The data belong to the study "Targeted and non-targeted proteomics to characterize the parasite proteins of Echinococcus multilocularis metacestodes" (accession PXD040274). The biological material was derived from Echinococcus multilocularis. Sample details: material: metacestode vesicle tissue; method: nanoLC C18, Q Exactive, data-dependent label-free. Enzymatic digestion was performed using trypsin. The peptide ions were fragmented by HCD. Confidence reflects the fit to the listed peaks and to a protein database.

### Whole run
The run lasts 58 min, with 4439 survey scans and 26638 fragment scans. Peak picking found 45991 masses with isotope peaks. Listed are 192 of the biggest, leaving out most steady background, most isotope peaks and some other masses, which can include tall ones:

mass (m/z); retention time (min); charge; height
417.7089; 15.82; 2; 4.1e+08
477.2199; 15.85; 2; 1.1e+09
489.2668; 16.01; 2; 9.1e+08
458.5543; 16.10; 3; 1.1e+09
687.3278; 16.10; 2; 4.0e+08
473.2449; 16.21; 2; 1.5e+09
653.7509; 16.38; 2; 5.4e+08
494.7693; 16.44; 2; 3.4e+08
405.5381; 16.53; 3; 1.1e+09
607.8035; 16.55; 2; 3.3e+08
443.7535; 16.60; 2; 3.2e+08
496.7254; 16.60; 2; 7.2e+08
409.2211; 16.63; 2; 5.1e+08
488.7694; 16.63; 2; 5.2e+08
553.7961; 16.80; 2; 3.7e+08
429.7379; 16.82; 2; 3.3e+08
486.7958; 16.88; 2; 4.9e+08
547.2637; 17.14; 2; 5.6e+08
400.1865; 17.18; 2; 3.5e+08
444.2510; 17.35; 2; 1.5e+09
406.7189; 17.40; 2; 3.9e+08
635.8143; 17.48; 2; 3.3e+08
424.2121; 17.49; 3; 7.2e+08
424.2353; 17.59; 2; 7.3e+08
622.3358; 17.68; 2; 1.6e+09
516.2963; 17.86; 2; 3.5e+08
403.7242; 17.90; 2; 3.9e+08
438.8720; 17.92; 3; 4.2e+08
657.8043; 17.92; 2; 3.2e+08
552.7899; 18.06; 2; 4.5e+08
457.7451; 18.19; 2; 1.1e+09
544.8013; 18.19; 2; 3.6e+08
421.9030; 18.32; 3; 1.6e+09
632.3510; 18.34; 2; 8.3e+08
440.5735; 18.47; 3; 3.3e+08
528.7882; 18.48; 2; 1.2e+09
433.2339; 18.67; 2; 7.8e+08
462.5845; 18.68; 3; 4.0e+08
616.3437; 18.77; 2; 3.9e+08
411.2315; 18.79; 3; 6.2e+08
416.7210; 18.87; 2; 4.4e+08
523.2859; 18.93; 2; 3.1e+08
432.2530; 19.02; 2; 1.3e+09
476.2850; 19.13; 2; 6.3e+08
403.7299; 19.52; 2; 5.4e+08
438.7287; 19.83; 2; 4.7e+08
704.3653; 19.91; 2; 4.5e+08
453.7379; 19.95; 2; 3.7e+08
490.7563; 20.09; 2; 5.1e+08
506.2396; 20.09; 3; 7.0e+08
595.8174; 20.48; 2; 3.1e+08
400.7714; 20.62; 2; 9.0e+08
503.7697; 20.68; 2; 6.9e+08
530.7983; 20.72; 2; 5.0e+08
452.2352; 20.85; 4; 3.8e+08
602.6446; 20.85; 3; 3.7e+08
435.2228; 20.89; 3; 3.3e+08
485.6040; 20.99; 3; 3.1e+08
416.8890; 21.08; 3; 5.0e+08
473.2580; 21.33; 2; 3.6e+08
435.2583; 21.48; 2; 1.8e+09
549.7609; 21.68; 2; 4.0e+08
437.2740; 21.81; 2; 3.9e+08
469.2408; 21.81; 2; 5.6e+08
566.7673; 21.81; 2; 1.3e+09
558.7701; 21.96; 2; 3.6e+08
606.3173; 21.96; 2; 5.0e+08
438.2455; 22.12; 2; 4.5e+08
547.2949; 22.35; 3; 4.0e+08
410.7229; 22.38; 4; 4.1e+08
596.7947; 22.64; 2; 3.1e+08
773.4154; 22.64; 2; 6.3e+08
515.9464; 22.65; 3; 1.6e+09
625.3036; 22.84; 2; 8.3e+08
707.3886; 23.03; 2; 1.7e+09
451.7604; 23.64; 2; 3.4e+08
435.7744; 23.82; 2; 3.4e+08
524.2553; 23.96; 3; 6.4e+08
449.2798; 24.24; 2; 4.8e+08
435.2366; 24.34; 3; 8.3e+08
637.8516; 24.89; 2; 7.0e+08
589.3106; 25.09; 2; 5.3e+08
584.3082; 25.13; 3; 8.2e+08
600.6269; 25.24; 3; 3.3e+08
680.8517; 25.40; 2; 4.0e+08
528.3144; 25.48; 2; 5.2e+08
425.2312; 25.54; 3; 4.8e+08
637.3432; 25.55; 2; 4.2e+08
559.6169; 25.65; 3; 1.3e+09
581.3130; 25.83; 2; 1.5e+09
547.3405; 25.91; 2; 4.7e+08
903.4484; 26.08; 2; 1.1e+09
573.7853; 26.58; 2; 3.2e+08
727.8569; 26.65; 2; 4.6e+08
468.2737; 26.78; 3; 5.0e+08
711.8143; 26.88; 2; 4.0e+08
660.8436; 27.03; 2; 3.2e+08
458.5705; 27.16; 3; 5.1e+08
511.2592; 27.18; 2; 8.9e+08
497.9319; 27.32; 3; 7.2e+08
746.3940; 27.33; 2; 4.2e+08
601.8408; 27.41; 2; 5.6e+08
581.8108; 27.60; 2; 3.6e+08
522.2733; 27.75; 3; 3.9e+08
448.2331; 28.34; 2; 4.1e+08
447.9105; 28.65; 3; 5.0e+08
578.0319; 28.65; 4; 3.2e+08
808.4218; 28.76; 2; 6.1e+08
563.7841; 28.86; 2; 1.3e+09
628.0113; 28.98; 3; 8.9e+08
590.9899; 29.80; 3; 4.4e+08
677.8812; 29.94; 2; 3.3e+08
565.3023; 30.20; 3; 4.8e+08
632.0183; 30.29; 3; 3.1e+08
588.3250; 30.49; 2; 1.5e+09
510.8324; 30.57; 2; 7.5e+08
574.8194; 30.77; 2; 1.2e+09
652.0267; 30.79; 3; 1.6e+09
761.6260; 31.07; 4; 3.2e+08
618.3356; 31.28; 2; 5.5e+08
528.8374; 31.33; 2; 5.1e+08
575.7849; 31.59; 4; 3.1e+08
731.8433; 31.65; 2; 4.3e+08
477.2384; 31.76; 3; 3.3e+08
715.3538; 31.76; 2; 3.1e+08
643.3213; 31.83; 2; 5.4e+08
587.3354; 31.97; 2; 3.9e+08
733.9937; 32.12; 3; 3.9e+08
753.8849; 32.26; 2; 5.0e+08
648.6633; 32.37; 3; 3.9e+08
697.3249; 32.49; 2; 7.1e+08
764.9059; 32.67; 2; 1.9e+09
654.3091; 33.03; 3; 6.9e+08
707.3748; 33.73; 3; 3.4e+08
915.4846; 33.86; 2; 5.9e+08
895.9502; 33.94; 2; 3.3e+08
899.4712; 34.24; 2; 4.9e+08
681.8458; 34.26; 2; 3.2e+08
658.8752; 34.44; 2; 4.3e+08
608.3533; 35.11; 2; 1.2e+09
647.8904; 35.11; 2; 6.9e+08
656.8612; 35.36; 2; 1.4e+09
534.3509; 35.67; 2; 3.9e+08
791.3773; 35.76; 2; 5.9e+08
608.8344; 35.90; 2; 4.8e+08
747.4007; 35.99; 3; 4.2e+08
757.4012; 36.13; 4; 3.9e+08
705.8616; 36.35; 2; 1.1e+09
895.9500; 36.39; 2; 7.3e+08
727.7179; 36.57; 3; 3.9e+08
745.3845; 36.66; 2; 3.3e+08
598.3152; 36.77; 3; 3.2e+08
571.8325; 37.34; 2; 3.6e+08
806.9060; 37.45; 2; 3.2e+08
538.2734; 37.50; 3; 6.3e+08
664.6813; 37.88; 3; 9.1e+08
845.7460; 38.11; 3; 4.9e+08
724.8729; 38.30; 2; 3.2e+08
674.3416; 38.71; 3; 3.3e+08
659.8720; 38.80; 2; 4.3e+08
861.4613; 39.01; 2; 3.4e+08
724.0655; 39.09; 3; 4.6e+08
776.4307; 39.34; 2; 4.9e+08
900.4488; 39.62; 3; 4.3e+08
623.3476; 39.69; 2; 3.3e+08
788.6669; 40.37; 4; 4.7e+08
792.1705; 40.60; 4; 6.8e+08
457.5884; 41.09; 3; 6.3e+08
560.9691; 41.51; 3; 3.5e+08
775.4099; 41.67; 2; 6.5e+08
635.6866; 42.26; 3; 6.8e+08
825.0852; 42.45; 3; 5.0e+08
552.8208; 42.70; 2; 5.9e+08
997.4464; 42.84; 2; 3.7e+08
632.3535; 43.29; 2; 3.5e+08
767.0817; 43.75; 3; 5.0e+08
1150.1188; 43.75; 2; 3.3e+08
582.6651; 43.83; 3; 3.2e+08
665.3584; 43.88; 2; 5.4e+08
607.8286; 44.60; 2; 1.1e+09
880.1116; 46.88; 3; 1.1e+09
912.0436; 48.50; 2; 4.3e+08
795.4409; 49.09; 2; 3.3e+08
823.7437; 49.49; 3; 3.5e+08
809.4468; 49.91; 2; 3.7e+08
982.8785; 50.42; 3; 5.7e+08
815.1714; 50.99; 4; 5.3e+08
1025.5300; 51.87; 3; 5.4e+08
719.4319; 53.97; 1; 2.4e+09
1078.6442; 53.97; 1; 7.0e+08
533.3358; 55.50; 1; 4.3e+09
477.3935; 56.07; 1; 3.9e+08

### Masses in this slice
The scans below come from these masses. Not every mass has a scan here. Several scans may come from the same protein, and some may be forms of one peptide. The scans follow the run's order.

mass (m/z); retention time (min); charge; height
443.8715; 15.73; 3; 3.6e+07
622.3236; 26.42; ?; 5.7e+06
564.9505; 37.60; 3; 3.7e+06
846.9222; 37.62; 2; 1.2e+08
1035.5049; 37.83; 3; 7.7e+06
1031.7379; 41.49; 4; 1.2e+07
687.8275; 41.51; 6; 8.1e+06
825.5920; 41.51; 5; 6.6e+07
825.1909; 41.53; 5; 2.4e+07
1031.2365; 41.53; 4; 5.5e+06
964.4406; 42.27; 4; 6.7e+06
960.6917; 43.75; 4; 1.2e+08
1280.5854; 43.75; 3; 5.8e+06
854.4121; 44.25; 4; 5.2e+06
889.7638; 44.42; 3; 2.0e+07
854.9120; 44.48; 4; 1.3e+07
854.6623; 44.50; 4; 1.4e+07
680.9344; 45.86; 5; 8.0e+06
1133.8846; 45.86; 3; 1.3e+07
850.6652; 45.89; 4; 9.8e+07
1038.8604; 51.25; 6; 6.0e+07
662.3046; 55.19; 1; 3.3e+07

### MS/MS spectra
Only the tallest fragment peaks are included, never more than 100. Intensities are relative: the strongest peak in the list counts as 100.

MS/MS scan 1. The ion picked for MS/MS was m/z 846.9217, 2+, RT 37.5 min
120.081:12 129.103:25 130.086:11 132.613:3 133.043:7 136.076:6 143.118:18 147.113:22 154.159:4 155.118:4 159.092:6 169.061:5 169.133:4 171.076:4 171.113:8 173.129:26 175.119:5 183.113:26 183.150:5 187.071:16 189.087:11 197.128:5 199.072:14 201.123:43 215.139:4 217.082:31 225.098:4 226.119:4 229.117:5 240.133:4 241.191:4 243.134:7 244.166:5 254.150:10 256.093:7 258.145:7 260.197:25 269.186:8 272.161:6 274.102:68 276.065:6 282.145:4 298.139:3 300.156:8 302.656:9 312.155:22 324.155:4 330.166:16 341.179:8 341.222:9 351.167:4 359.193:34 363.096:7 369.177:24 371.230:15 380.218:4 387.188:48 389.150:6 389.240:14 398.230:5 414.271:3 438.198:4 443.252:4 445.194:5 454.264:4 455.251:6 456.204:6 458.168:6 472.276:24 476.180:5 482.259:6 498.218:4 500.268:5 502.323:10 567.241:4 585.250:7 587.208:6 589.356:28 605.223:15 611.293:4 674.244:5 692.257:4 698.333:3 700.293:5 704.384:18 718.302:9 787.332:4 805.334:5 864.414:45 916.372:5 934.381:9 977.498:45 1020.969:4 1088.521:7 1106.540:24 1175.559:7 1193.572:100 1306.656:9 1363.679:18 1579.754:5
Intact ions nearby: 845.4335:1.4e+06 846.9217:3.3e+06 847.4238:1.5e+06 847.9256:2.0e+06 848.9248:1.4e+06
Ions assigned:
m/z 147.113: y1
m/z 260.197: y2
m/z 389.240: y3
m/z 502.323: y4
m/z 589.356: y5
m/z 704.384: y6
m/z 864.414: y7
m/z 977.498: y8
m/z 1106.540: y9
m/z 1193.572: y10
m/z 1306.656: y11
m/z 1363.679: y12
m/z 1579.754: y14
m/z 201.123: b2
m/z 330.166: b3
m/z 387.188: b4
m/z 500.268: b5
m/z 129.103: y1-H2O
m/z 130.086: y1-NH3
m/z 371.230: y3-H2O
m/z 1088.521: y9-H2O
m/z 1175.559: y10-H2O
m/z 183.113: b2-H2O
m/z 312.155: b3-H2O
m/z 369.177: b4-H2O
m/z 482.259: b5-H2O
m/z 698.333: b7-H2O
m/z 173.129: a2
m/z 359.193: a4
m/z 472.276: a5
m/z 143.118: internal-GI-CO
m/z 169.061: internal-EG-H2O
m/z 171.113: internal-GI
m/z 187.071: internal-EG
m/z 189.087: internal-SE-CO
m/z 199.072: internal-SE-H2O
m/z 215.139: internal-EL-CO
m/z 217.082: internal-SE
m/z 240.133: internal-GIS-H2O
m/z 243.134: internal-EL
m/z 256.093: internal-SEG-H2O
m/z 258.145: internal-GIS
m/z 274.102: internal-SEG
m/z 276.065: internal-C[Carbamidomethyl]D
m/z 282.145: internal-EGI-H2O
m/z 300.156: internal-EGI
m/z 363.096: internal-C[Carbamidomethyl]DS
m/z 389.150: internal-LC[Carbamidomethyl]D
m/z 443.252: internal-ISEL
m/z 445.194: internal-DSLE
m/z 476.180: internal-LC[Carbamidomethyl]DS
m/z 133.043: Imm-C(cam)
First choice: ISEGISELC[Carbamidomethyl]DSLELK, probability 0.99
From: Ndr (EmuJ_001065500, A0A068YLB9)

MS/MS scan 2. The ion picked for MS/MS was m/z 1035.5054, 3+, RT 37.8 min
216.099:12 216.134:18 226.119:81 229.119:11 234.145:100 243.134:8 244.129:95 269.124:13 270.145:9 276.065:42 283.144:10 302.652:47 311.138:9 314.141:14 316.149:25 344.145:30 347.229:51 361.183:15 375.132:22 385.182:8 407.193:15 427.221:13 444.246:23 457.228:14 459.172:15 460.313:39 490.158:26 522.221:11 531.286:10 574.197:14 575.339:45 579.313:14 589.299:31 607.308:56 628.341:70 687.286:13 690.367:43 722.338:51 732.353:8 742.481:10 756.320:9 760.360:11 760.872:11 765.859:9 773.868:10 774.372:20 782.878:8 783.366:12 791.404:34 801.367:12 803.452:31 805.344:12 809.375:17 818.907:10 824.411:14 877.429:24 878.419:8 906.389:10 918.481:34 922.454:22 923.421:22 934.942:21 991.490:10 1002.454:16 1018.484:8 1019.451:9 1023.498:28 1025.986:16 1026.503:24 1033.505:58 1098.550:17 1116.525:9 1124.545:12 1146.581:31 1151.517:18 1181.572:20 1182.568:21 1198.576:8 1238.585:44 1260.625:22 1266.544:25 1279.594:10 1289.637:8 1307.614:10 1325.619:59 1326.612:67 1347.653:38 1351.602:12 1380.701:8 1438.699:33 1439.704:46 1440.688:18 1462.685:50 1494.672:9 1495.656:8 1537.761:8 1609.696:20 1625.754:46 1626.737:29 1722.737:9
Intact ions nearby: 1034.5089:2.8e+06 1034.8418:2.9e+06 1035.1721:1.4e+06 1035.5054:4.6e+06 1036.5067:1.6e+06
Ions assigned: none
First choice: no peptide assigned

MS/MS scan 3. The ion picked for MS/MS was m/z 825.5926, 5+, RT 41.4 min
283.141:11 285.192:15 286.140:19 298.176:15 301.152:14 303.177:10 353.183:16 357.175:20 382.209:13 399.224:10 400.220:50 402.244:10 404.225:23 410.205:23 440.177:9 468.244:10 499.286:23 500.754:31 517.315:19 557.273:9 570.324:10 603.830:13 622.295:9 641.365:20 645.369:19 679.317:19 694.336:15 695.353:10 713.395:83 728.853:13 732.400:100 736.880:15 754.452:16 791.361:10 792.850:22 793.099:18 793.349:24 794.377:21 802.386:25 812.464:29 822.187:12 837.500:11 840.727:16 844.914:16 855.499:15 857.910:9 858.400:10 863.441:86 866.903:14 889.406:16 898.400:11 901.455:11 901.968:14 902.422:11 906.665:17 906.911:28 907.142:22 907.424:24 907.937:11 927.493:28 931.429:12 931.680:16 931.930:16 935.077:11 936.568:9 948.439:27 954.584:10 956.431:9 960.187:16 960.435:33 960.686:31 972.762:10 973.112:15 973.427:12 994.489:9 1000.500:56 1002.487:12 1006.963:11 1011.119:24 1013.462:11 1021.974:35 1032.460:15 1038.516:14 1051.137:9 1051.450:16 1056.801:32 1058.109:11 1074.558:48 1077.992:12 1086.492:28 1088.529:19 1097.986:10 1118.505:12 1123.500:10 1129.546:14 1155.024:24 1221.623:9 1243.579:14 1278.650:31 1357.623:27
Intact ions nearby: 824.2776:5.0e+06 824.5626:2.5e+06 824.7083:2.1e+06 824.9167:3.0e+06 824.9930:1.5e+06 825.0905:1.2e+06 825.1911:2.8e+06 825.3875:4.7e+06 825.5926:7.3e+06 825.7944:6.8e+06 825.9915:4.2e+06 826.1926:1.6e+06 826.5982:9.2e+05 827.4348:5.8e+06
Ions assigned:
m/z 303.177: y2
m/z 404.225: y3
m/z 517.315: y4
m/z 645.369: y5
m/z 732.400: y6
m/z 863.441: y7
m/z 1000.500: y8
m/z 500.754: y8 2+
m/z 1129.546: y9
m/z 1243.579: y10
m/z 622.295: y10 2+
m/z 1357.623: y11
m/z 679.317: y11 2+
m/z 728.853: y12 2+
m/z 802.386: y13 2+
m/z 866.903: y14 2+
m/z 948.439: y15 2+
m/z 1021.974: y16 2+
m/z 1086.492: y17 2+
m/z 1155.024: y18 2+
m/z 935.077: y22 3+
m/z 972.762: y23 3+
m/z 1011.119: y24 3+
m/z 1056.801: y25 3+
m/z 1123.500: y27 3+
m/z 285.192: b3
m/z 400.220: b4
m/z 499.286: b5
m/z 570.324: b6
m/z 641.365: b7
m/z 754.452: b8
m/z 855.499: b9
m/z 603.830: b12 2+
m/z 889.406: b23 3+
m/z 857.910: y14-H2O 2+
m/z 858.400: y14-NH3 2+
m/z 1013.462: y16-NH3 2+
m/z 1077.992: y17-NH3 2+
m/z 382.209: b4-H2O
m/z 286.140: internal-DVA
m/z 301.152: internal-GKD
m/z 357.175: internal-DVAA
First choice: VGKDVAALTVHDLGC[Carbamidomethyl]NYHEFYEFVNNEHMSQLTQR at M+2, probability 0.90; or VGKDVAALTVHDLGC[Carbamidomethyl]N[Deamidated]YHEFYEFVNNEHMSQLTQR at M+1, probability 0.05
From: Ndr (EmuJ_001065500, A0A068YLB9)

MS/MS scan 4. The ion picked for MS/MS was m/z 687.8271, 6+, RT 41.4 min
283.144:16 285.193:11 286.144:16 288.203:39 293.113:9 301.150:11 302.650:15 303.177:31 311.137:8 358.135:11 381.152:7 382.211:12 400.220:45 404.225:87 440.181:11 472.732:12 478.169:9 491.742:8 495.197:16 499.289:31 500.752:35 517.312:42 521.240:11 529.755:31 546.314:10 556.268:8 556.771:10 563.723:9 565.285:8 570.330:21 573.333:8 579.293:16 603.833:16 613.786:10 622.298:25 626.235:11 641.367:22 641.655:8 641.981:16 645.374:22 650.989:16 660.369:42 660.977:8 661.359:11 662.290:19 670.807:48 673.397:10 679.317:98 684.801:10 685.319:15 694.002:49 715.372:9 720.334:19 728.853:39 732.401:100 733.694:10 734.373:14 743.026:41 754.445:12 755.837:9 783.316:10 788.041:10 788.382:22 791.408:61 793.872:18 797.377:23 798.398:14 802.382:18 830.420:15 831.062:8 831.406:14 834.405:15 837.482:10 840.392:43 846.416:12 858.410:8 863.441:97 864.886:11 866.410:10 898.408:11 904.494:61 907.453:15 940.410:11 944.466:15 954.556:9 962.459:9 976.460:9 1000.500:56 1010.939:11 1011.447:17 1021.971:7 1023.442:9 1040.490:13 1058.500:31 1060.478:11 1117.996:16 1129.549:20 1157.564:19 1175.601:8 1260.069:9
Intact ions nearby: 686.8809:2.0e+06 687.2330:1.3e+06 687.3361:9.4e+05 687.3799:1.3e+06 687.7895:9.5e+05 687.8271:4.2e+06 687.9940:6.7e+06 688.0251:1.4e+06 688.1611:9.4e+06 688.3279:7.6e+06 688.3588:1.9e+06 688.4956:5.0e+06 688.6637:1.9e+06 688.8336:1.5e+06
Ions assigned:
m/z 303.177: y2
m/z 404.225: y3
m/z 517.312: y4
m/z 645.374: y5
m/z 732.401: y6
m/z 863.441: y7
m/z 1000.500: y8
m/z 500.752: y8 2+
m/z 1129.549: y9
m/z 622.298: y10 2+
m/z 679.317: y11 2+
m/z 728.853: y12 2+
m/z 802.382: y13 2+
m/z 1021.971: y16 2+
m/z 285.193: b3
m/z 400.220: b4
m/z 499.289: b5
m/z 570.330: b6
m/z 641.367: b7
m/z 754.445: b8
m/z 954.556: b10
m/z 546.314: b11 2+
m/z 603.833: b12 2+
m/z 660.369: b13 2+
m/z 907.453: b17 2+
m/z 650.989: b18 3+
m/z 1040.490: b19 2+
m/z 694.002: b19 3+
m/z 743.026: b20 3+
m/z 797.377: b21 3+
m/z 1260.069: b22 2+
m/z 840.392: b22 3+
m/z 715.372: y6-NH3
m/z 846.416: y7-NH3
m/z 491.742: y8-H2O 2+
m/z 556.268: y9-H2O 2+
m/z 556.771: y9-NH3 2+
m/z 613.786: y10-NH3 2+
m/z 670.807: y11-NH3 2+
m/z 720.334: y12-NH3 2+
m/z 793.872: y13-NH3 2+
m/z 382.211: b4-H2O
m/z 837.482: b9-H2O
m/z 283.144: internal-FY-CO
m/z 293.113: internal-YE
m/z 301.150: internal-GKD
m/z 311.137: internal-FY
m/z 358.135: internal-NNE
m/z 381.152: internal-NEH
m/z 440.181: internal-EFY
m/z 495.197: internal-NNEH
First choice: VGKDVAALTVHDLGC[Carbamidomethyl]NYHEFYEFVNNEHMSQLTQR, probability 0.99
From: Ndr (EmuJ_001065500, A0A068YLB9)

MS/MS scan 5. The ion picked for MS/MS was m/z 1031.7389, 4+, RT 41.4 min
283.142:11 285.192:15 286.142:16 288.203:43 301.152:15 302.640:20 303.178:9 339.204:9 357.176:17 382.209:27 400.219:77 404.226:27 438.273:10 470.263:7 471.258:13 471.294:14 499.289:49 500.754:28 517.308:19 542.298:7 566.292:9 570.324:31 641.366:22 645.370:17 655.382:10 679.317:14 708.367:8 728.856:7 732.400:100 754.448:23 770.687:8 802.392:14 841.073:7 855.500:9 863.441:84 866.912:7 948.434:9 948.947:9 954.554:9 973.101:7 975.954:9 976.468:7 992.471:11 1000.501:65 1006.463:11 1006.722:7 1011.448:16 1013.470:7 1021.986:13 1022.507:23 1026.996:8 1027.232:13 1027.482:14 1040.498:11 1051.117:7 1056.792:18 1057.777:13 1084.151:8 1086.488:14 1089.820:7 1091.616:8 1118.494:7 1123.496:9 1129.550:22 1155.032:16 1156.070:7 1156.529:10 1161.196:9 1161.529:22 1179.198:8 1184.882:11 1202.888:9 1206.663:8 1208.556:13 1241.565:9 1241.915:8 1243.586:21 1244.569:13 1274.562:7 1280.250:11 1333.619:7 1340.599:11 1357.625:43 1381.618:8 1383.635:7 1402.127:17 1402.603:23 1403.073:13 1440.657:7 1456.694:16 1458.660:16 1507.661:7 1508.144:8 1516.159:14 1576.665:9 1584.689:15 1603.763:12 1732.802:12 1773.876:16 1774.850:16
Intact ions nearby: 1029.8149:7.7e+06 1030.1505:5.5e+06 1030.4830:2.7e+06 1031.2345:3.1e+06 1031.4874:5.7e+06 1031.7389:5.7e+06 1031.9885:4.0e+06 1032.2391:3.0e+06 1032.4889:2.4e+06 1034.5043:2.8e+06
Ions assigned:
m/z 303.178: y2
m/z 404.226: y3
m/z 517.308: y4
m/z 645.370: y5
m/z 732.400: y6
m/z 863.441: y7
m/z 1000.501: y8
m/z 500.754: y8 2+
m/z 1129.550: y9
m/z 1243.586: y10
m/z 1357.625: y11
m/z 679.317: y11 2+
m/z 1456.694: y12
m/z 728.856: y12 2+
m/z 1603.763: y13
m/z 802.392: y13 2+
m/z 1732.802: y14
m/z 866.912: y14 2+
m/z 948.434: y15 2+
m/z 1021.986: y16 2+
m/z 1086.488: y17 2+
m/z 1155.032: y18 2+
m/z 1402.127: y22 2+
m/z 1458.660: y23 2+
m/z 1516.159: y24 2+
m/z 1584.689: y25 2+
m/z 1056.792: y25 3+
m/z 1089.820: y26 3+
m/z 1123.496: y27 3+
m/z 1161.196: y28 3+
m/z 1184.882: y29 3+
m/z 1208.556: y30 3+
m/z 1241.565: y31 3+
m/z 1006.463: y34 4+
m/z 285.192: b3
m/z 400.219: b4
m/z 499.289: b5
m/z 570.324: b6
m/z 641.366: b7
m/z 754.448: b8
m/z 855.500: b9
m/z 954.554: b10
m/z 1091.616: b11
m/z 1206.663: b12
m/z 1040.498: b19 2+
m/z 1333.619: b23 2+
m/z 1340.599: y11-NH3
m/z 1013.470: y16-NH3 2+
m/z 1507.661: y24-NH3 2+
m/z 382.209: b4-H2O
m/z 471.294: a5
m/z 1026.996: parent-NH3 4+
m/z 286.142: internal-DVA
m/z 301.152: internal-GKD
m/z 357.176: internal-DVAA
m/z 471.258: internal-QLTQ
m/z 1006.722: y34 4+ isotope
m/z 1161.529: y28 3+ isotope
First choice: VGKDVAALTVHDLGC[Carbamidomethyl]NYHEFYEFVNNEHMSQLTQR at M+2, probability 0.99
From: Ndr (EmuJ_001065500, A0A068YLB9)

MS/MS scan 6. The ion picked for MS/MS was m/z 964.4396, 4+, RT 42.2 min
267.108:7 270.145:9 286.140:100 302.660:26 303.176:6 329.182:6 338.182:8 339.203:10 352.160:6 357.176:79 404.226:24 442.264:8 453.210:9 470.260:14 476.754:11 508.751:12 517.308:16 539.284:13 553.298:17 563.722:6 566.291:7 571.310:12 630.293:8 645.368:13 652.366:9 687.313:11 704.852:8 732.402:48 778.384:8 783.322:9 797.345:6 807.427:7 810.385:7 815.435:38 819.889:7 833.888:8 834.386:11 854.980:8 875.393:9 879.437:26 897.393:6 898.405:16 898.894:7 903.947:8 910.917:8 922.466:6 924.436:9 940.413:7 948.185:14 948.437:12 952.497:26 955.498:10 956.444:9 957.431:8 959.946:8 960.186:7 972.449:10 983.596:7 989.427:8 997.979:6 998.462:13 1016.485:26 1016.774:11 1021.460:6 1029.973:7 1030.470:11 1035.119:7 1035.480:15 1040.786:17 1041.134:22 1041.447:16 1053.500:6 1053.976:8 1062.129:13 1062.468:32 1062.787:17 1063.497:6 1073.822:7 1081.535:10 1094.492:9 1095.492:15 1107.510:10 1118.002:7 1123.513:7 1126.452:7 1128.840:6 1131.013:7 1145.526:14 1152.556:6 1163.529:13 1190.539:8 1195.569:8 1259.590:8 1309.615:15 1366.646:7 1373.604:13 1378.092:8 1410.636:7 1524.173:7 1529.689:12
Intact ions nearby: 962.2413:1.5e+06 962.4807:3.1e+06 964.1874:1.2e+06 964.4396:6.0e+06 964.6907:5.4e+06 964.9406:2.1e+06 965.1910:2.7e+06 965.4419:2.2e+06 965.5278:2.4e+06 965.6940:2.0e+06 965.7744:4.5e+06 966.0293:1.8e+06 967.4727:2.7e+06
Ions assigned:
m/z 303.176: y2
m/z 404.226: y3
m/z 517.308: y4
m/z 645.368: y5
m/z 732.402: y6
m/z 879.437: y7
m/z 1016.485: y8
m/z 508.751: y8 2+
m/z 1145.526: y9
m/z 1259.590: y10
m/z 630.293: y10 2+
m/z 1373.604: y11
m/z 687.313: y11 2+
m/z 810.385: y13 2+
m/z 956.444: y15 2+
m/z 1029.973: y16 2+
m/z 1094.492: y17 2+
m/z 940.413: y22 3+
m/z 1524.173: y24 2+
m/z 1062.129: y25 3+
m/z 1128.840: y27 3+
m/z 286.140: b3
m/z 357.176: b4
m/z 470.260: b5
m/z 571.310: b6
m/z 807.427: b8
m/z 922.466: b9
m/z 1366.646: b13
m/z 1529.689: b14
m/z 833.888: b15 2+
m/z 898.405: b16 2+
m/z 1118.002: b19 2+
m/z 1041.447: b26 3+
m/z 815.435: y7-CH4SO
m/z 952.497: y8-CH4SO
m/z 476.754: y8-CH4SO 2+
m/z 1081.535: y9-CH4SO
m/z 778.384: y13-CH4SO 2+
m/z 924.436: y15-CH4SO 2+
m/z 1021.460: y16-NH3 2+
m/z 553.298: b6-H2O
m/z 652.366: b7-H2O
m/z 1410.636: b24-H2O 2+
m/z 329.182: a4
m/z 442.264: a5
m/z 948.185: parent-CH4SO 4+
m/z 959.946: parent-NH3 4+
m/z 267.108: internal-HE
m/z 338.182: internal-TVH
m/z 352.160: internal-VHD
m/z 453.210: internal-TVHD
m/z 834.386: b15 2+ isotope
m/z 948.437: parent-CH4SO 4+ isotope
m/z 1030.470: y16 2+ isotope
m/z 1062.468: y25 3+ isotope
First choice: DVAALTVHDLGC[Carbamidomethyl]NYHEFYEFVNNEHM[Oxidation]SQLTQR at M+1, probability 0.99
From: Ndr (EmuJ_001065500, A0A068YLB9)

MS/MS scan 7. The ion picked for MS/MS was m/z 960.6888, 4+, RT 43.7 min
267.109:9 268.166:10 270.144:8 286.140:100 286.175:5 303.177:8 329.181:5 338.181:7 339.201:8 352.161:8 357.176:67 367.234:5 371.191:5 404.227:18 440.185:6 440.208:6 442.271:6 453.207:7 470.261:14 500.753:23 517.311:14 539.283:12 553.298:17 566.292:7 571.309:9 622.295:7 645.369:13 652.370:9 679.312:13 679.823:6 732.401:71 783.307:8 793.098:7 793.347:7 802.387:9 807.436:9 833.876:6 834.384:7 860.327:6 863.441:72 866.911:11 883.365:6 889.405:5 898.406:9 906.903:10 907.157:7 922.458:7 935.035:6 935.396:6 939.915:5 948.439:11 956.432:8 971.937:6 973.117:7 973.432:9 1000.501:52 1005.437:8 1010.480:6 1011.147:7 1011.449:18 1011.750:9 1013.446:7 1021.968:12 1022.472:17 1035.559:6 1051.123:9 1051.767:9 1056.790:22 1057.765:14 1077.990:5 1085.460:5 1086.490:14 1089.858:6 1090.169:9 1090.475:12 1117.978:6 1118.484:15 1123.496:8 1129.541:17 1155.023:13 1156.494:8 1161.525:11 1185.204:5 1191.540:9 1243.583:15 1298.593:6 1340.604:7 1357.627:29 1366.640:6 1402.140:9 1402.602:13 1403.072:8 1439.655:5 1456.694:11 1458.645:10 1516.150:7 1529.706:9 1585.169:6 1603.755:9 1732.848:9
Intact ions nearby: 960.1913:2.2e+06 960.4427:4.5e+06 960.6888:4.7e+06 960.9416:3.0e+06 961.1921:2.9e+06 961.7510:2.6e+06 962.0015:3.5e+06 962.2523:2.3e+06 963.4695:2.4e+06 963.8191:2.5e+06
Ions assigned:
m/z 303.177: y2
m/z 404.227: y3
m/z 517.311: y4
m/z 645.369: y5
m/z 732.401: y6
m/z 863.441: y7
m/z 1000.501: y8
m/z 500.753: y8 2+
m/z 1129.541: y9
m/z 1243.583: y10
m/z 622.295: y10 2+
m/z 1357.627: y11
m/z 679.312: y11 2+
m/z 1456.694: y12
m/z 1603.755: y13
m/z 802.387: y13 2+
m/z 866.911: y14 2+
m/z 948.439: y15 2+
m/z 1021.968: y16 2+
m/z 1086.490: y17 2+
m/z 1155.023: y18 2+
m/z 1458.645: y23 2+
m/z 1516.150: y24 2+
m/z 1056.790: y25 3+
m/z 1123.496: y27 3+
m/z 286.140: b3
m/z 357.176: b4
m/z 470.261: b5
m/z 571.309: b6
m/z 807.436: b8
m/z 922.458: b9
m/z 1366.640: b13
m/z 1529.706: b14
m/z 833.876: b15 2+
m/z 898.406: b16 2+
m/z 971.937: b17 2+
m/z 1191.540: b20 2+
m/z 1340.604: y11-NH3
m/z 1439.655: y12-NH3
m/z 939.915: y15-NH3 2+
m/z 1077.990: y17-NH3 2+
m/z 553.298: b6-H2O
m/z 652.370: b7-H2O
m/z 889.405: b16-H2O 2+
m/z 329.181: a4
m/z 267.109: internal-HE
m/z 268.166: internal-ALT-H2O
m/z 286.175: internal-ALT
m/z 338.181: internal-TVH
m/z 352.161: internal-VHD
m/z 440.185: internal-EFY
m/z 453.207: internal-TVHD
m/z 834.384: b15 2+ isotope
m/z 1022.472: y16 2+ isotope
First choice: DVAALTVHDLGC[Carbamidomethyl]NYHEFYEFVNNEHMSQLTQR at M+2, probability 0.95
From: Ndr (EmuJ_001065500, A0A068YLB9)

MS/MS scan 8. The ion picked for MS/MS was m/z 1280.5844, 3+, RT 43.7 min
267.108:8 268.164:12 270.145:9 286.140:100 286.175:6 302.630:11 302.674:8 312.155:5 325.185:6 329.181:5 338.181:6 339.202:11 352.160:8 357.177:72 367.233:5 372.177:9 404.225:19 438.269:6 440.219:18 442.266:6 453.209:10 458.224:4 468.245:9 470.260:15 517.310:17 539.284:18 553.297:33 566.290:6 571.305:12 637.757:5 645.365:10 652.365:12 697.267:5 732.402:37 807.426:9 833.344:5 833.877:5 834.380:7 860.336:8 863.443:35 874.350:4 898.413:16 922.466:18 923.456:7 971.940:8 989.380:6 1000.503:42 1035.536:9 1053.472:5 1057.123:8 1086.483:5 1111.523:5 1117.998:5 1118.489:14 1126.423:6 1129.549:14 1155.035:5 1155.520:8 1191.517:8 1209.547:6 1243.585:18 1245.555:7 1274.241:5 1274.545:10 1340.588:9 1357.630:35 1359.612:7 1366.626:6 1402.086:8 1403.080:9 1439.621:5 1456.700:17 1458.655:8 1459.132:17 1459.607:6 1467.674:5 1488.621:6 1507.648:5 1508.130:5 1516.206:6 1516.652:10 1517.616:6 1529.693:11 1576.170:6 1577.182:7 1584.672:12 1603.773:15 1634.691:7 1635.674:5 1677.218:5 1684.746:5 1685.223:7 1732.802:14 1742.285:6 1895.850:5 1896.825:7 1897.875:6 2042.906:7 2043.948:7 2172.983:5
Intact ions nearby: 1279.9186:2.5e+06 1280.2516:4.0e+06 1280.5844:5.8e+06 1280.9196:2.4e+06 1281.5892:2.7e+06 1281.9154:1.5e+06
Ions assigned:
m/z 404.225: y3
m/z 517.310: y4
m/z 645.365: y5
m/z 732.402: y6
m/z 863.443: y7
m/z 1000.503: y8
m/z 1129.549: y9
m/z 1243.585: y10
m/z 1357.630: y11
m/z 1456.700: y12
m/z 1603.773: y13
m/z 1732.802: y14
m/z 1895.850: y15
m/z 2042.906: y16
m/z 1086.483: y17 2+
m/z 1155.035: y18 2+
m/z 1402.086: y22 2+
m/z 1458.655: y23 2+
m/z 1584.672: y25 2+
m/z 1684.746: y27 2+
m/z 286.140: b3
m/z 357.177: b4
m/z 470.260: b5
m/z 571.305: b6
m/z 807.426: b8
m/z 922.466: b9
m/z 1035.536: b10
m/z 1366.626: b13
m/z 1529.693: b14
m/z 833.877: b15 2+
m/z 898.413: b16 2+
m/z 971.940: b17 2+
m/z 1053.472: b18 2+
m/z 1117.998: b19 2+
m/z 1191.517: b20 2+
m/z 1111.523: y9-H2O
m/z 1340.588: y11-NH3
m/z 1507.648: y24-NH3 2+
m/z 1576.170: y25-NH3 2+
m/z 553.297: b6-H2O
m/z 652.365: b7-H2O
m/z 329.181: a4
m/z 442.266: a5
m/z 1274.241: parent-NH3 3+
m/z 267.108: internal-HE
m/z 268.164: internal-ALT-H2O
m/z 286.175: internal-ALT
m/z 338.181: internal-TVH
m/z 352.160: internal-VHD
m/z 453.209: internal-TVHD
m/z 834.380: b15 2+ isotope
First choice: DVAALTVHDLGC[Carbamidomethyl]NYHEFYEFVNNEHMSQLTQR at M+2, probability 0.99
From: Ndr (EmuJ_001065500, A0A068YLB9)

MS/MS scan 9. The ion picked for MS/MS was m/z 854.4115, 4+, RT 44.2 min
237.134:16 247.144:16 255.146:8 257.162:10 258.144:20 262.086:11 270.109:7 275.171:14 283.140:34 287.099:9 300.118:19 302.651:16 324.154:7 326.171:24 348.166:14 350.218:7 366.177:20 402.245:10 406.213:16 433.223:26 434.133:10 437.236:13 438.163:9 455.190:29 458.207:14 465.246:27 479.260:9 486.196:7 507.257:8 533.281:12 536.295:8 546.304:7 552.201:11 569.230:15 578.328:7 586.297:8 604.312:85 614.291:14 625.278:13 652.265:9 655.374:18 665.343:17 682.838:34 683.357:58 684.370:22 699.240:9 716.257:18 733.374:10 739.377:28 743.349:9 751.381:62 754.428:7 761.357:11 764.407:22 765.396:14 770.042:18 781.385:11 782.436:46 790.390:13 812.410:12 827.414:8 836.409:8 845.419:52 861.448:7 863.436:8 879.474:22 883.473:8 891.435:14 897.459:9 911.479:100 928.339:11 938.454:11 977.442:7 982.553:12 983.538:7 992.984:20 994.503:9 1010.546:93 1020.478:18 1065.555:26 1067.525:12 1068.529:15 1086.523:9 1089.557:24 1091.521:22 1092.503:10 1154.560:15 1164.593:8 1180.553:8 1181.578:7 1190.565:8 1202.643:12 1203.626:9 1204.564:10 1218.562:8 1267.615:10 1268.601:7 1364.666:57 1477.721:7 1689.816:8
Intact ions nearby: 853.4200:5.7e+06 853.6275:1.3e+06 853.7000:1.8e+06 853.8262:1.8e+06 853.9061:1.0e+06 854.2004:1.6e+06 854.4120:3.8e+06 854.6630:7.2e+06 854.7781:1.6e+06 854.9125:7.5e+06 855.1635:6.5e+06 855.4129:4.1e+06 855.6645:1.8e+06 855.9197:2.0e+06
Ions assigned:
m/z 275.171: y2
m/z 406.213: y3
m/z 507.257: y4
m/z 604.312: y5
m/z 751.381: y6
m/z 879.474: y7
m/z 1065.555: y8
m/z 533.281: y8 2+
m/z 1267.615: y10
m/z 1364.666: y11
m/z 682.838: y11 2+
m/z 739.377: y12 2+
m/z 1689.816: y14
m/z 845.419: y14 2+
m/z 247.144: b2
m/z 433.223: b3
m/z 546.304: b4
m/z 782.436: b6
m/z 911.479: b7
m/z 1010.546: b8
m/z 257.162: y2-H2O
m/z 258.144: y2-NH3
m/z 586.297: y5-H2O
m/z 733.374: y6-H2O
m/z 836.409: y14-H2O 2+
m/z 982.553: a8
m/z 237.134: internal-HV
m/z 262.086: internal-NM[Oxidation]
m/z 283.140: internal-PGQ
m/z 287.099: internal-GDN
m/z 300.118: internal-PSD
m/z 326.171: internal-EVP
m/z 348.166: internal-HVE-H2O
m/z 350.218: internal-IHV
m/z 366.177: internal-HVE
m/z 434.133: internal-GDNM[Oxidation]
m/z 455.190: internal-PGQGD
m/z 458.207: internal-PTMQ
m/z 465.246: internal-HVEV
m/z 479.260: internal-IHVE
m/z 486.196: internal-PSDW
m/z 536.295: internal-WIHV
m/z 569.230: internal-PGQGDN
m/z 614.291: internal-PSDWK
m/z 625.278: internal-PDLPSD
m/z 761.357: internal-PSDWKF
First choice: VFWIHVEVPGQGDNM[Oxidation]PDLPSDWKFPTMQK, probability 0.98
From: Ndr (EmuJ_001065500, A0A068YLB9)

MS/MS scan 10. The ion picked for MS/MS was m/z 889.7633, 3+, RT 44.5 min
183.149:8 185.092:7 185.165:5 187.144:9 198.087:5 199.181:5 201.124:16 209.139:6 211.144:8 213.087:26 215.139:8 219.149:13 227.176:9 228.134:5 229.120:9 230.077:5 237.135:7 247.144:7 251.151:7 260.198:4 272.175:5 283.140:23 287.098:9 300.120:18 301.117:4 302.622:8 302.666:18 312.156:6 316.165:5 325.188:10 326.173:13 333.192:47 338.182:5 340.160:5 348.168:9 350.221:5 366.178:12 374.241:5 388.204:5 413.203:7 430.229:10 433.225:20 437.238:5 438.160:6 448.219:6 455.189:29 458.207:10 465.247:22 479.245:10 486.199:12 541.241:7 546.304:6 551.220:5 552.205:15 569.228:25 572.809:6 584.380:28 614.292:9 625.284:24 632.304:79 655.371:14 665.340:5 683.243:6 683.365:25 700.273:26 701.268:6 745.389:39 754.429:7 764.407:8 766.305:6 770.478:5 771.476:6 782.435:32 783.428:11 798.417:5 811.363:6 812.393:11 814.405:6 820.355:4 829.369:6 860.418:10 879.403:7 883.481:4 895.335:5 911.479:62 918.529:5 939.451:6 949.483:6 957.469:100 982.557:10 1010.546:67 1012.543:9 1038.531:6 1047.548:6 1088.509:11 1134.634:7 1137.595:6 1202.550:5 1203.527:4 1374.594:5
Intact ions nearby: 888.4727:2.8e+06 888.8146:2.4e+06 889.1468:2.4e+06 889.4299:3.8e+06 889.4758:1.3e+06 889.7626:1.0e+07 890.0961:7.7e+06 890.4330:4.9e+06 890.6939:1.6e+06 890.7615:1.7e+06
Ions assigned:
m/z 333.192: y2
m/z 448.219: y3
m/z 632.304: y5
m/z 745.389: y6
m/z 860.418: y7
m/z 957.469: y8
m/z 1088.509: y9
m/z 1202.550: y10
m/z 1374.594: y12
m/z 247.144: b2
m/z 433.225: b3
m/z 546.304: b4
m/z 683.365: b5
m/z 782.435: b6
m/z 911.479: b7
m/z 1010.546: b8
m/z 316.165: y2-NH3
m/z 614.292: y5-H2O
m/z 939.451: y8-H2O
m/z 820.355: y15-NH3 2+
m/z 219.149: a2
m/z 655.371: a5
m/z 883.481: a7
m/z 982.557: a8
m/z 183.149: internal-LP-CO
m/z 185.092: internal-PS
m/z 201.124: internal-VE-CO
m/z 209.139: internal-HV-CO
m/z 211.144: internal-LP
m/z 213.087: internal-PD
m/z 229.120: internal-VE
m/z 230.077: internal-DN
m/z 237.135: internal-HV
m/z 251.151: internal-IH
m/z 283.140: internal-PGQ
m/z 287.098: internal-GDN
m/z 300.120: internal-PSD
m/z 301.117: internal-QGD
m/z 326.173: internal-EVP
m/z 340.160: internal-PGQG
m/z 348.168: internal-HVE-H2O
m/z 350.221: internal-IHV
m/z 366.178: internal-HVE
m/z 413.203: internal-DLPS
m/z 455.189: internal-PGQGD
m/z 465.247: internal-HVEV
m/z 486.199: internal-PSDW
m/z 569.228: internal-PGQGDN
m/z 625.284: internal-PDLPSD
First choice: VFWIHVEVPGQGDNMPDLPSDWK at M+1, probability 0.98
From: Ndr (EmuJ_001065500, A0A068YLB9)

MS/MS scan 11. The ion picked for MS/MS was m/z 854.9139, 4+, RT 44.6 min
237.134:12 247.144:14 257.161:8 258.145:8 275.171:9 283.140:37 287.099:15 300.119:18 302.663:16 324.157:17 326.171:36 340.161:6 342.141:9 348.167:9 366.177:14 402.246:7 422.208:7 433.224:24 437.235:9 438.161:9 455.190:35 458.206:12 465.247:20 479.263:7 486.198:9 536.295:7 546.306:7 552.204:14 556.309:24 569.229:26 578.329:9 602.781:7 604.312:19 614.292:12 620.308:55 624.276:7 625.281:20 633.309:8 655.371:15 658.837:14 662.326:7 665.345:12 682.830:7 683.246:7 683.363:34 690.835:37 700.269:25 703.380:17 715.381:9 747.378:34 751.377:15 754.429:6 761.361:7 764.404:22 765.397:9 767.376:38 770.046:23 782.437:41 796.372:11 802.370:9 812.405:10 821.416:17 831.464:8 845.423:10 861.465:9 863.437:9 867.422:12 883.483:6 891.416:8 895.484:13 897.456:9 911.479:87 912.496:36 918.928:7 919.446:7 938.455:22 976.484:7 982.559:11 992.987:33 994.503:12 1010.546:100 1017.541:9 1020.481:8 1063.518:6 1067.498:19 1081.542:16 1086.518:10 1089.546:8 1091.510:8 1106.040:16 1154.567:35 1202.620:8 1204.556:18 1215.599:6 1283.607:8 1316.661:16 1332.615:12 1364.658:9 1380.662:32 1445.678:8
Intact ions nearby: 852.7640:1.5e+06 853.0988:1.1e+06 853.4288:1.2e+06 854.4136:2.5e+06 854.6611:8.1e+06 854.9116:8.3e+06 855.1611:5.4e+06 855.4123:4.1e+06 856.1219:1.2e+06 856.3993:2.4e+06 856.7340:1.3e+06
Ions assigned:
m/z 275.171: y2
m/z 422.208: y3
m/z 620.308: y5
m/z 767.376: y6
m/z 1081.542: y8
m/z 1283.607: y10
m/z 1380.662: y11
m/z 690.835: y11 2+
m/z 747.378: y12 2+
m/z 918.928: y15 2+
m/z 802.370: y21 3+
m/z 247.144: b2
m/z 433.224: b3
m/z 546.306: b4
m/z 683.363: b5
m/z 782.437: b6
m/z 911.479: b7
m/z 1010.546: b8
m/z 257.161: y2-H2O
m/z 258.145: y2-NH3
m/z 556.309: y5-CH4SO
m/z 703.380: y6-CH4SO
m/z 633.309: y10-H2O 2+
m/z 1316.661: y11-CH4SO
m/z 658.837: y11-CH4SO 2+
m/z 715.381: y12-CH4SO 2+
m/z 796.372: y13-NH3 2+
m/z 655.371: a5
m/z 883.483: a7
m/z 283.140: internal-PGQ
m/z 287.099: internal-GDN
m/z 300.119: internal-PSD
m/z 326.171: internal-EVP
m/z 340.161: internal-PGQG
m/z 348.167: internal-HVE-H2O
m/z 366.177: internal-HVE
m/z 455.190: internal-PGQGD
m/z 465.247: internal-HVEV
m/z 479.263: internal-IHVE
m/z 486.198: internal-PSDW
m/z 536.295: internal-WIHV
m/z 569.229: internal-PGQGDN
m/z 614.292: internal-PSDWK
m/z 625.281: internal-PDLPSD
m/z 761.361: internal-PSDWKF
First choice: VFWIHVEVPGQGDNMPDLPSDWKFPTM[Oxidation]QK at M+2, probability 0.90; or VFWIHVEVPGQGDN[Deamidated]MPDLPSDWKFPTM[Oxidation]QK at M+1, probability 0.05
From: Ndr (EmuJ_001065500, A0A068YLB9)

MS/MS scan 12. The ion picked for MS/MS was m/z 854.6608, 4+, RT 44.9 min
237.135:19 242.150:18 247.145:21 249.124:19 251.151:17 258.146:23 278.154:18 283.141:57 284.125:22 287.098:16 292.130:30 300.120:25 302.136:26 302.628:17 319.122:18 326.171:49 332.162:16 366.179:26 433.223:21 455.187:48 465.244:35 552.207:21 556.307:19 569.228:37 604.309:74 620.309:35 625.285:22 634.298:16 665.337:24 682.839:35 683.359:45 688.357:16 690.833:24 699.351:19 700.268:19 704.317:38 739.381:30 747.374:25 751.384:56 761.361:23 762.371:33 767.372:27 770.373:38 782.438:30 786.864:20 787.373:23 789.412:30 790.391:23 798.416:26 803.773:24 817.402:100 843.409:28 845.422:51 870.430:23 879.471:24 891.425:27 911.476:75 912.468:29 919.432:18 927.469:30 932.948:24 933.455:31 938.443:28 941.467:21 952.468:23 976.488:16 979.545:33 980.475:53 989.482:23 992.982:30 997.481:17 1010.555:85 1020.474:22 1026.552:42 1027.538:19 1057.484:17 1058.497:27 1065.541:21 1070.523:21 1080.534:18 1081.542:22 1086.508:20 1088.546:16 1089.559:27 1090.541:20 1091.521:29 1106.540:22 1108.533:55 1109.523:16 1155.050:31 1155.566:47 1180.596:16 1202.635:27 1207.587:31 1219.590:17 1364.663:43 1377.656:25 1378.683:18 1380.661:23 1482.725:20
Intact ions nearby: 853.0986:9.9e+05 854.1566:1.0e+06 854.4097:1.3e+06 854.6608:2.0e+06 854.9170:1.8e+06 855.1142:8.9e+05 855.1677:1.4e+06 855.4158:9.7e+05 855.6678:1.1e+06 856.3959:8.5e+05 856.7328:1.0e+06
Ions assigned:
m/z 604.309: y5
m/z 751.384: y6
m/z 879.471: y7
m/z 1065.541: y8
m/z 1180.596: y9
m/z 634.298: y10 2+
m/z 1364.663: y11
m/z 682.839: y11 2+
m/z 739.381: y12 2+
m/z 845.422: y14 2+
m/z 247.145: b2
m/z 433.223: b3
m/z 683.359: b5
m/z 782.438: b6
m/z 911.476: b7
m/z 1010.555: b8
m/z 790.391: b14 2+
m/z 258.146: y2-NH3
m/z 1109.523: b20-H2O 2+
m/z 283.141: internal-PGQ
m/z 300.120: internal-PSD
m/z 326.171: internal-EVP
m/z 366.179: internal-HVE
m/z 455.187: internal-PGQGD
m/z 465.244: internal-HVEV
m/z 625.285: internal-PDLPSD
m/z 761.361: internal-PSDWKF
First choice: VFWIHVEVPGQGDN[Deamidated]M[Oxidation]PDLPSDWKFPTMQK, probability 0.45; or VFWIHVEVPGQGDNM[Oxidation]PDLPSDWKFPTMQK at M+1, probability 0.30; or VFWIHVEVPGQ[Deamidated]GDNM[Oxidation]PDLPSDWKFPTMQK, probability 0.15
From: Ndr (EmuJ_001065500, A0A068YLB9)

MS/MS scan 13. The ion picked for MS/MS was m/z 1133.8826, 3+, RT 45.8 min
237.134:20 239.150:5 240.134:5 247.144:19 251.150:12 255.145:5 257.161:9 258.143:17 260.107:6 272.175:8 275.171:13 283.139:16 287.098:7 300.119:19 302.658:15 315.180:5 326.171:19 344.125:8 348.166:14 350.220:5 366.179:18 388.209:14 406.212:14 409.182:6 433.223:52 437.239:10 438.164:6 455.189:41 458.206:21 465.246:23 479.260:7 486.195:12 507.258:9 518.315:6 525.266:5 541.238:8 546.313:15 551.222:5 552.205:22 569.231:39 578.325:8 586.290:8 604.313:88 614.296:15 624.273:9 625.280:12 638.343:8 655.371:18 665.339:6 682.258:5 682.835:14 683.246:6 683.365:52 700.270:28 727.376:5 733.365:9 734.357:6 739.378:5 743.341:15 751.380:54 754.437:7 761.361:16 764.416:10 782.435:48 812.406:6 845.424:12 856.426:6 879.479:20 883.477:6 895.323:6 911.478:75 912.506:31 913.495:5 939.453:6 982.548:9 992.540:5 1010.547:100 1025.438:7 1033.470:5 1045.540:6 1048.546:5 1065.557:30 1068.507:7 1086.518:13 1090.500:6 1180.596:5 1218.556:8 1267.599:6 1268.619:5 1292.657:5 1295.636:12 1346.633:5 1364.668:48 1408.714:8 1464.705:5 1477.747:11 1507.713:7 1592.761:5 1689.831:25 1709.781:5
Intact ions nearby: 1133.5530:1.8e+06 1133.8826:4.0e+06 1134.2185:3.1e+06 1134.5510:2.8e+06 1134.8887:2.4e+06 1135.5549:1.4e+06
Ions assigned:
m/z 275.171: y2
m/z 406.212: y3
m/z 507.258: y4
m/z 604.313: y5
m/z 302.658: y5 2+
m/z 751.380: y6
m/z 879.479: y7
m/z 1065.557: y8
m/z 1180.596: y9
m/z 1267.599: y10
m/z 1364.668: y11
m/z 682.835: y11 2+
m/z 1477.747: y12
m/z 739.378: y12 2+
m/z 1592.761: y13
m/z 1689.831: y14
m/z 845.424: y14 2+
m/z 247.144: b2
m/z 433.223: b3
m/z 546.313: b4
m/z 683.365: b5
m/z 782.435: b6
m/z 911.478: b7
m/z 1010.547: b8
m/z 1464.705: b13
m/z 257.161: y2-H2O
m/z 258.143: y2-NH3
m/z 733.365: y6-H2O
m/z 734.357: y6-NH3
m/z 764.416: b6-H2O
m/z 992.540: b8-H2O
m/z 518.315: a4
m/z 655.371: a5
m/z 754.437: a6
m/z 883.477: a7
m/z 982.548: a8
m/z 237.134: internal-HV
m/z 251.150: internal-IH
m/z 260.107: internal-MQ
m/z 283.139: internal-PGQ
m/z 287.098: internal-GDN
m/z 300.119: internal-PSD
m/z 315.180: internal-WK
m/z 326.171: internal-EVP
m/z 344.125: internal-MPD
m/z 348.166: internal-HVE-H2O
m/z 350.220: internal-IHV
m/z 366.179: internal-HVE
m/z 455.189: internal-PGQGD
m/z 458.206: internal-PTMQ
m/z 465.246: internal-HVEV
m/z 479.260: internal-IHVE
m/z 486.195: internal-PSDW
m/z 569.231: internal-PGQGDN
m/z 614.296: internal-PSDWK
m/z 625.280: internal-PDLPSD
m/z 761.361: internal-PSDWKF
First choice: VFWIHVEVPGQGDNMPDLPSDWKFPTMQK at M+1, probability 0.90; or VFWIHVEVPGQGDN[Deamidated]MPDLPSDWKFPTMQK, probability 0.05
From: Ndr (EmuJ_001065500, A0A068YLB9)

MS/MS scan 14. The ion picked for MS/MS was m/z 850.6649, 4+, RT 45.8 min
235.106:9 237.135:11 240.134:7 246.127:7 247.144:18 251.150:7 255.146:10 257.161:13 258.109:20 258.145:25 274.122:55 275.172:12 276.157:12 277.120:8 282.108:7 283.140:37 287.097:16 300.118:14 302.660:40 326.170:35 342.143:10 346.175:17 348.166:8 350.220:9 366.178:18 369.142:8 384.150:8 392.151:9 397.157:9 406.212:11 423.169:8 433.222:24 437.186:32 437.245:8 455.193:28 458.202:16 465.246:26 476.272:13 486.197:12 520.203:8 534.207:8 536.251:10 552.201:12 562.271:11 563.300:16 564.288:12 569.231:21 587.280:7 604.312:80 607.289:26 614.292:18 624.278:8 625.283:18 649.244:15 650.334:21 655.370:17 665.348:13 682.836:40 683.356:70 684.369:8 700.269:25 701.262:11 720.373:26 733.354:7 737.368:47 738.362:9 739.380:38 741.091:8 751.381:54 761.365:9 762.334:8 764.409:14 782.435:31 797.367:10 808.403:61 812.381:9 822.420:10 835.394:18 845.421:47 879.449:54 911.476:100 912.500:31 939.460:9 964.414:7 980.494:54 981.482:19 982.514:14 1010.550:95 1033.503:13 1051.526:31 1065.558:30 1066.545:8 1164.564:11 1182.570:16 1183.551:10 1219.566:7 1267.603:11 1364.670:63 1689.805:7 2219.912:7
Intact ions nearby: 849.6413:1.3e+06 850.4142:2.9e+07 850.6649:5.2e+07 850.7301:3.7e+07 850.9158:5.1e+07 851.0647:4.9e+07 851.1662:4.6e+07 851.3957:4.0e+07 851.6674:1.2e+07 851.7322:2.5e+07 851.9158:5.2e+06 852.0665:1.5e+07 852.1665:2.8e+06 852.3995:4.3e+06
Ions assigned:
m/z 275.172: y2
m/z 406.212: y3
m/z 604.312: y5
m/z 302.660: y5 2+
m/z 751.381: y6
m/z 1065.558: y8
m/z 1267.603: y10
m/z 1364.670: y11
m/z 682.836: y11 2+
m/z 739.380: y12 2+
m/z 845.421: y14 2+
m/z 247.144: b2
m/z 433.222: b3
m/z 782.435: b6
m/z 911.476: b7
m/z 1010.550: b8
m/z 257.161: y2-H2O
m/z 258.145: y2-NH3
m/z 587.280: y5-NH3
m/z 665.348: b5-H2O
m/z 282.108: internal-PSD-H2O
m/z 283.140: internal-PGQ
m/z 287.097: internal-GDN
m/z 300.118: internal-PSD
m/z 326.170: internal-EVP
m/z 346.175: internal-FPT
m/z 348.166: internal-HVE-H2O
m/z 350.220: internal-IHV
m/z 366.178: internal-HVE
m/z 465.246: internal-HVEV
m/z 486.197: internal-PSDW
m/z 569.231: internal-PGQGDN
m/z 614.292: internal-PSDWK
m/z 625.283: internal-PDLPSD
m/z 761.365: internal-PSDWKF
First choice: VFWIHVEVPGQGDNMPDLPSDWKFPTMQK at M+1, probability 0.95
From: Ndr (EmuJ_001065500, A0A068YLB9)

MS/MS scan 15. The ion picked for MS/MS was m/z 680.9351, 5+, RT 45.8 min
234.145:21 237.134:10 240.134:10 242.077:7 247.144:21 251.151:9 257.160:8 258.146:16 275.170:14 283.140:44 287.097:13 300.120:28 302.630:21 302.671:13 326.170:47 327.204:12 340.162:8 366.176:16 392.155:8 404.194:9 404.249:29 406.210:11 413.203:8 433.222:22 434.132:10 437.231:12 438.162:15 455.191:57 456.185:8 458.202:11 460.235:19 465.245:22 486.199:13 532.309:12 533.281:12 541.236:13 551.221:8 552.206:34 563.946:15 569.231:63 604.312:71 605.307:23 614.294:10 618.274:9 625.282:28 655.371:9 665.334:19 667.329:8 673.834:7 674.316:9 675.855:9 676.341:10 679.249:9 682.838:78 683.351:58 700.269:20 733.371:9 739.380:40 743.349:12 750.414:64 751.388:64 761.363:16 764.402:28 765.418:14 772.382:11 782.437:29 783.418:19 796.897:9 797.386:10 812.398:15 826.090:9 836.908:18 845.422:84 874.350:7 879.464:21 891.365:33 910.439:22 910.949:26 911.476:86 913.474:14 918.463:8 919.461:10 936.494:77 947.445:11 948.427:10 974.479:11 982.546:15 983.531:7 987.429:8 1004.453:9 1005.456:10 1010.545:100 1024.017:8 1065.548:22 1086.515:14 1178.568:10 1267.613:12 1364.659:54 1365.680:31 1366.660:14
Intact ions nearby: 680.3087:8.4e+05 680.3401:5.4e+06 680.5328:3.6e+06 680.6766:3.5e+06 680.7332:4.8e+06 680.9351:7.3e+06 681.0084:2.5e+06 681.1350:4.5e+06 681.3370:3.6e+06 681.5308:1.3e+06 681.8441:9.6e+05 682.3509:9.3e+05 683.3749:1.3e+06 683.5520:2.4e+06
Ions assigned:
m/z 275.170: y2
m/z 406.210: y3
m/z 604.312: y5
m/z 751.388: y6
m/z 879.464: y7
m/z 1065.548: y8
m/z 533.281: y8 2+
m/z 1267.613: y10
m/z 1364.659: y11
m/z 682.838: y11 2+
m/z 739.380: y12 2+
m/z 796.897: y13 2+
m/z 845.422: y14 2+
m/z 563.946: y14 3+
m/z 910.949: y15 2+
m/z 247.144: b2
m/z 433.222: b3
m/z 782.437: b6
m/z 911.476: b7
m/z 1010.545: b8
m/z 257.160: y2-H2O
m/z 258.146: y2-NH3
m/z 733.371: y6-H2O
m/z 673.834: y11-H2O 2+
m/z 674.316: y11-NH3 2+
m/z 836.908: y14-NH3 2+
m/z 982.546: a8
m/z 283.140: internal-PGQ
m/z 287.097: internal-GDN
m/z 300.120: internal-PSD
m/z 326.170: internal-EVP
m/z 340.162: internal-PGQG
m/z 366.176: internal-HVE
m/z 413.203: internal-DLPS
m/z 437.231: internal-WIH
m/z 455.191: internal-PGQGD
m/z 465.245: internal-HVEV
m/z 486.199: internal-PSDW
m/z 569.231: internal-PGQGDN
m/z 614.294: internal-PSDWK
m/z 625.282: internal-PDLPSD
m/z 761.363: internal-PSDWKF
First choice: VFWIHVEVPGQGDNMPDLPSDWKFPTMQK at M+2, probability 0.95
From: Ndr (EmuJ_001065500, A0A068YLB9)

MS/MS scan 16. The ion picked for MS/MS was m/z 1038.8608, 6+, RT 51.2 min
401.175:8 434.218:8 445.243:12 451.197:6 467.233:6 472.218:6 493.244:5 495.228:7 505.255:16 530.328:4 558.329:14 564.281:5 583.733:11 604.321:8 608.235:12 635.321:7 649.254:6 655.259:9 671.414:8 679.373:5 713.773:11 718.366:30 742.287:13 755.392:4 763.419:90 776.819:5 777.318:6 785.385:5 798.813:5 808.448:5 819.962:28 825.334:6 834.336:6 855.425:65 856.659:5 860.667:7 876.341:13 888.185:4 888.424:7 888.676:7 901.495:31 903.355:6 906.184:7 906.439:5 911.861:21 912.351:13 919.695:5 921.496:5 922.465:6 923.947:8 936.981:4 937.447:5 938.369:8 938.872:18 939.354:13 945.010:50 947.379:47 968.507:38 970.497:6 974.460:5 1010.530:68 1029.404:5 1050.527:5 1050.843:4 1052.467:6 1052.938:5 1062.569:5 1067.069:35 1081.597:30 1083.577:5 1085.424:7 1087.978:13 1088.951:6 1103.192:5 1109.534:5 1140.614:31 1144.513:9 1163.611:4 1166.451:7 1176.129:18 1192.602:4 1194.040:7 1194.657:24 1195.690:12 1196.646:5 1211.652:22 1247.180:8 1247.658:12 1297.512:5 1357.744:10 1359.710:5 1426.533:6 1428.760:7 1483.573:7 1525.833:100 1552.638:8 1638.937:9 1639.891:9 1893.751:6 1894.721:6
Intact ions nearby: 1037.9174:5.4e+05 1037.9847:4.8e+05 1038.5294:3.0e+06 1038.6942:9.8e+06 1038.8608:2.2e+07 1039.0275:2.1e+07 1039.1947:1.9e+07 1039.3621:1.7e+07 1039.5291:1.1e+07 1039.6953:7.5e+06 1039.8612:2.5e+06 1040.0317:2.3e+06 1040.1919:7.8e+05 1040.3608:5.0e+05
Ions assigned: none
First choice: no peptide assigned

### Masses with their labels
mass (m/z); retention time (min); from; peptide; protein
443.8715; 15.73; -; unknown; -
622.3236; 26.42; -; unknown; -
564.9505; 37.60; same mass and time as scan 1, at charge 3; ISEGISELC[Carbamidomethyl]DSLELK; Ndr (A0A068YLB9)
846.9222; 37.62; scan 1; ISEGISELC[Carbamidomethyl]DSLELK; Ndr (A0A068YLB9)
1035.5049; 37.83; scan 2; unknown; -
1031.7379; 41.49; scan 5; VGKDVAALTVHDLGC[Carbamidomethyl]NYHEFYEFVNNEHMSQLTQR at M+2; Ndr (A0A068YLB9)
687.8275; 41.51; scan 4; VGKDVAALTVHDLGC[Carbamidomethyl]NYHEFYEFVNNEHMSQLTQR; Ndr (A0A068YLB9)
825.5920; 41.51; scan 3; VGKDVAALTVHDLGC[Carbamidomethyl]NYHEFYEFVNNEHMSQLTQR at M+2; Ndr (A0A068YLB9)
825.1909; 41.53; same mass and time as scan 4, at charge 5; VGKDVAALTVHDLGC[Carbamidomethyl]NYHEFYEFVNNEHMSQLTQR; Ndr (A0A068YLB9)
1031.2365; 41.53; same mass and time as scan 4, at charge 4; VGKDVAALTVHDLGC[Carbamidomethyl]NYHEFYEFVNNEHMSQLTQR; Ndr (A0A068YLB9)
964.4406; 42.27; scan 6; DVAALTVHDLGC[Carbamidomethyl]NYHEFYEFVNNEHM[Oxidation]SQLTQR at M+1; Ndr (A0A068YLB9)
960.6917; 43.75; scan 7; DVAALTVHDLGC[Carbamidomethyl]NYHEFYEFVNNEHMSQLTQR at M+2; Ndr (A0A068YLB9)
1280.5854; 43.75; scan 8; DVAALTVHDLGC[Carbamidomethyl]NYHEFYEFVNNEHMSQLTQR at M+2; Ndr (A0A068YLB9)
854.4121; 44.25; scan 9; VFWIHVEVPGQGDNM[Oxidation]PDLPSDWKFPTMQK; Ndr (A0A068YLB9)
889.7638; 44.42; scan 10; VFWIHVEVPGQGDNMPDLPSDWK at M+1; Ndr (A0A068YLB9)
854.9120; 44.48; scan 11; VFWIHVEVPGQGDNMPDLPSDWKFPTM[Oxidation]QK at M+2; Ndr (A0A068YLB9)
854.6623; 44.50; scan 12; VFWIHVEVPGQGDN[Deamidated]M[Oxidation]PDLPSDWKFPTMQK (uncertain); Ndr (A0A068YLB9)
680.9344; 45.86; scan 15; VFWIHVEVPGQGDNMPDLPSDWKFPTMQK at M+2; Ndr (A0A068YLB9)
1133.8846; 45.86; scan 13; VFWIHVEVPGQGDNMPDLPSDWKFPTMQK at M+1; Ndr (A0A068YLB9)
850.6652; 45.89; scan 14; VFWIHVEVPGQGDNMPDLPSDWKFPTMQK at M+1; Ndr (A0A068YLB9)
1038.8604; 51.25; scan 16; unknown; -
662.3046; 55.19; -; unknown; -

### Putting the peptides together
- Scans 1, 3, 4, 5, 6, 7, 8, 9, 10, 11, 12, 13, 14 and 15: 5 peptides of Ndr (EmuJ_001065500, A0A068YLB9). These scans cover residues 29-107 of its 365 residues.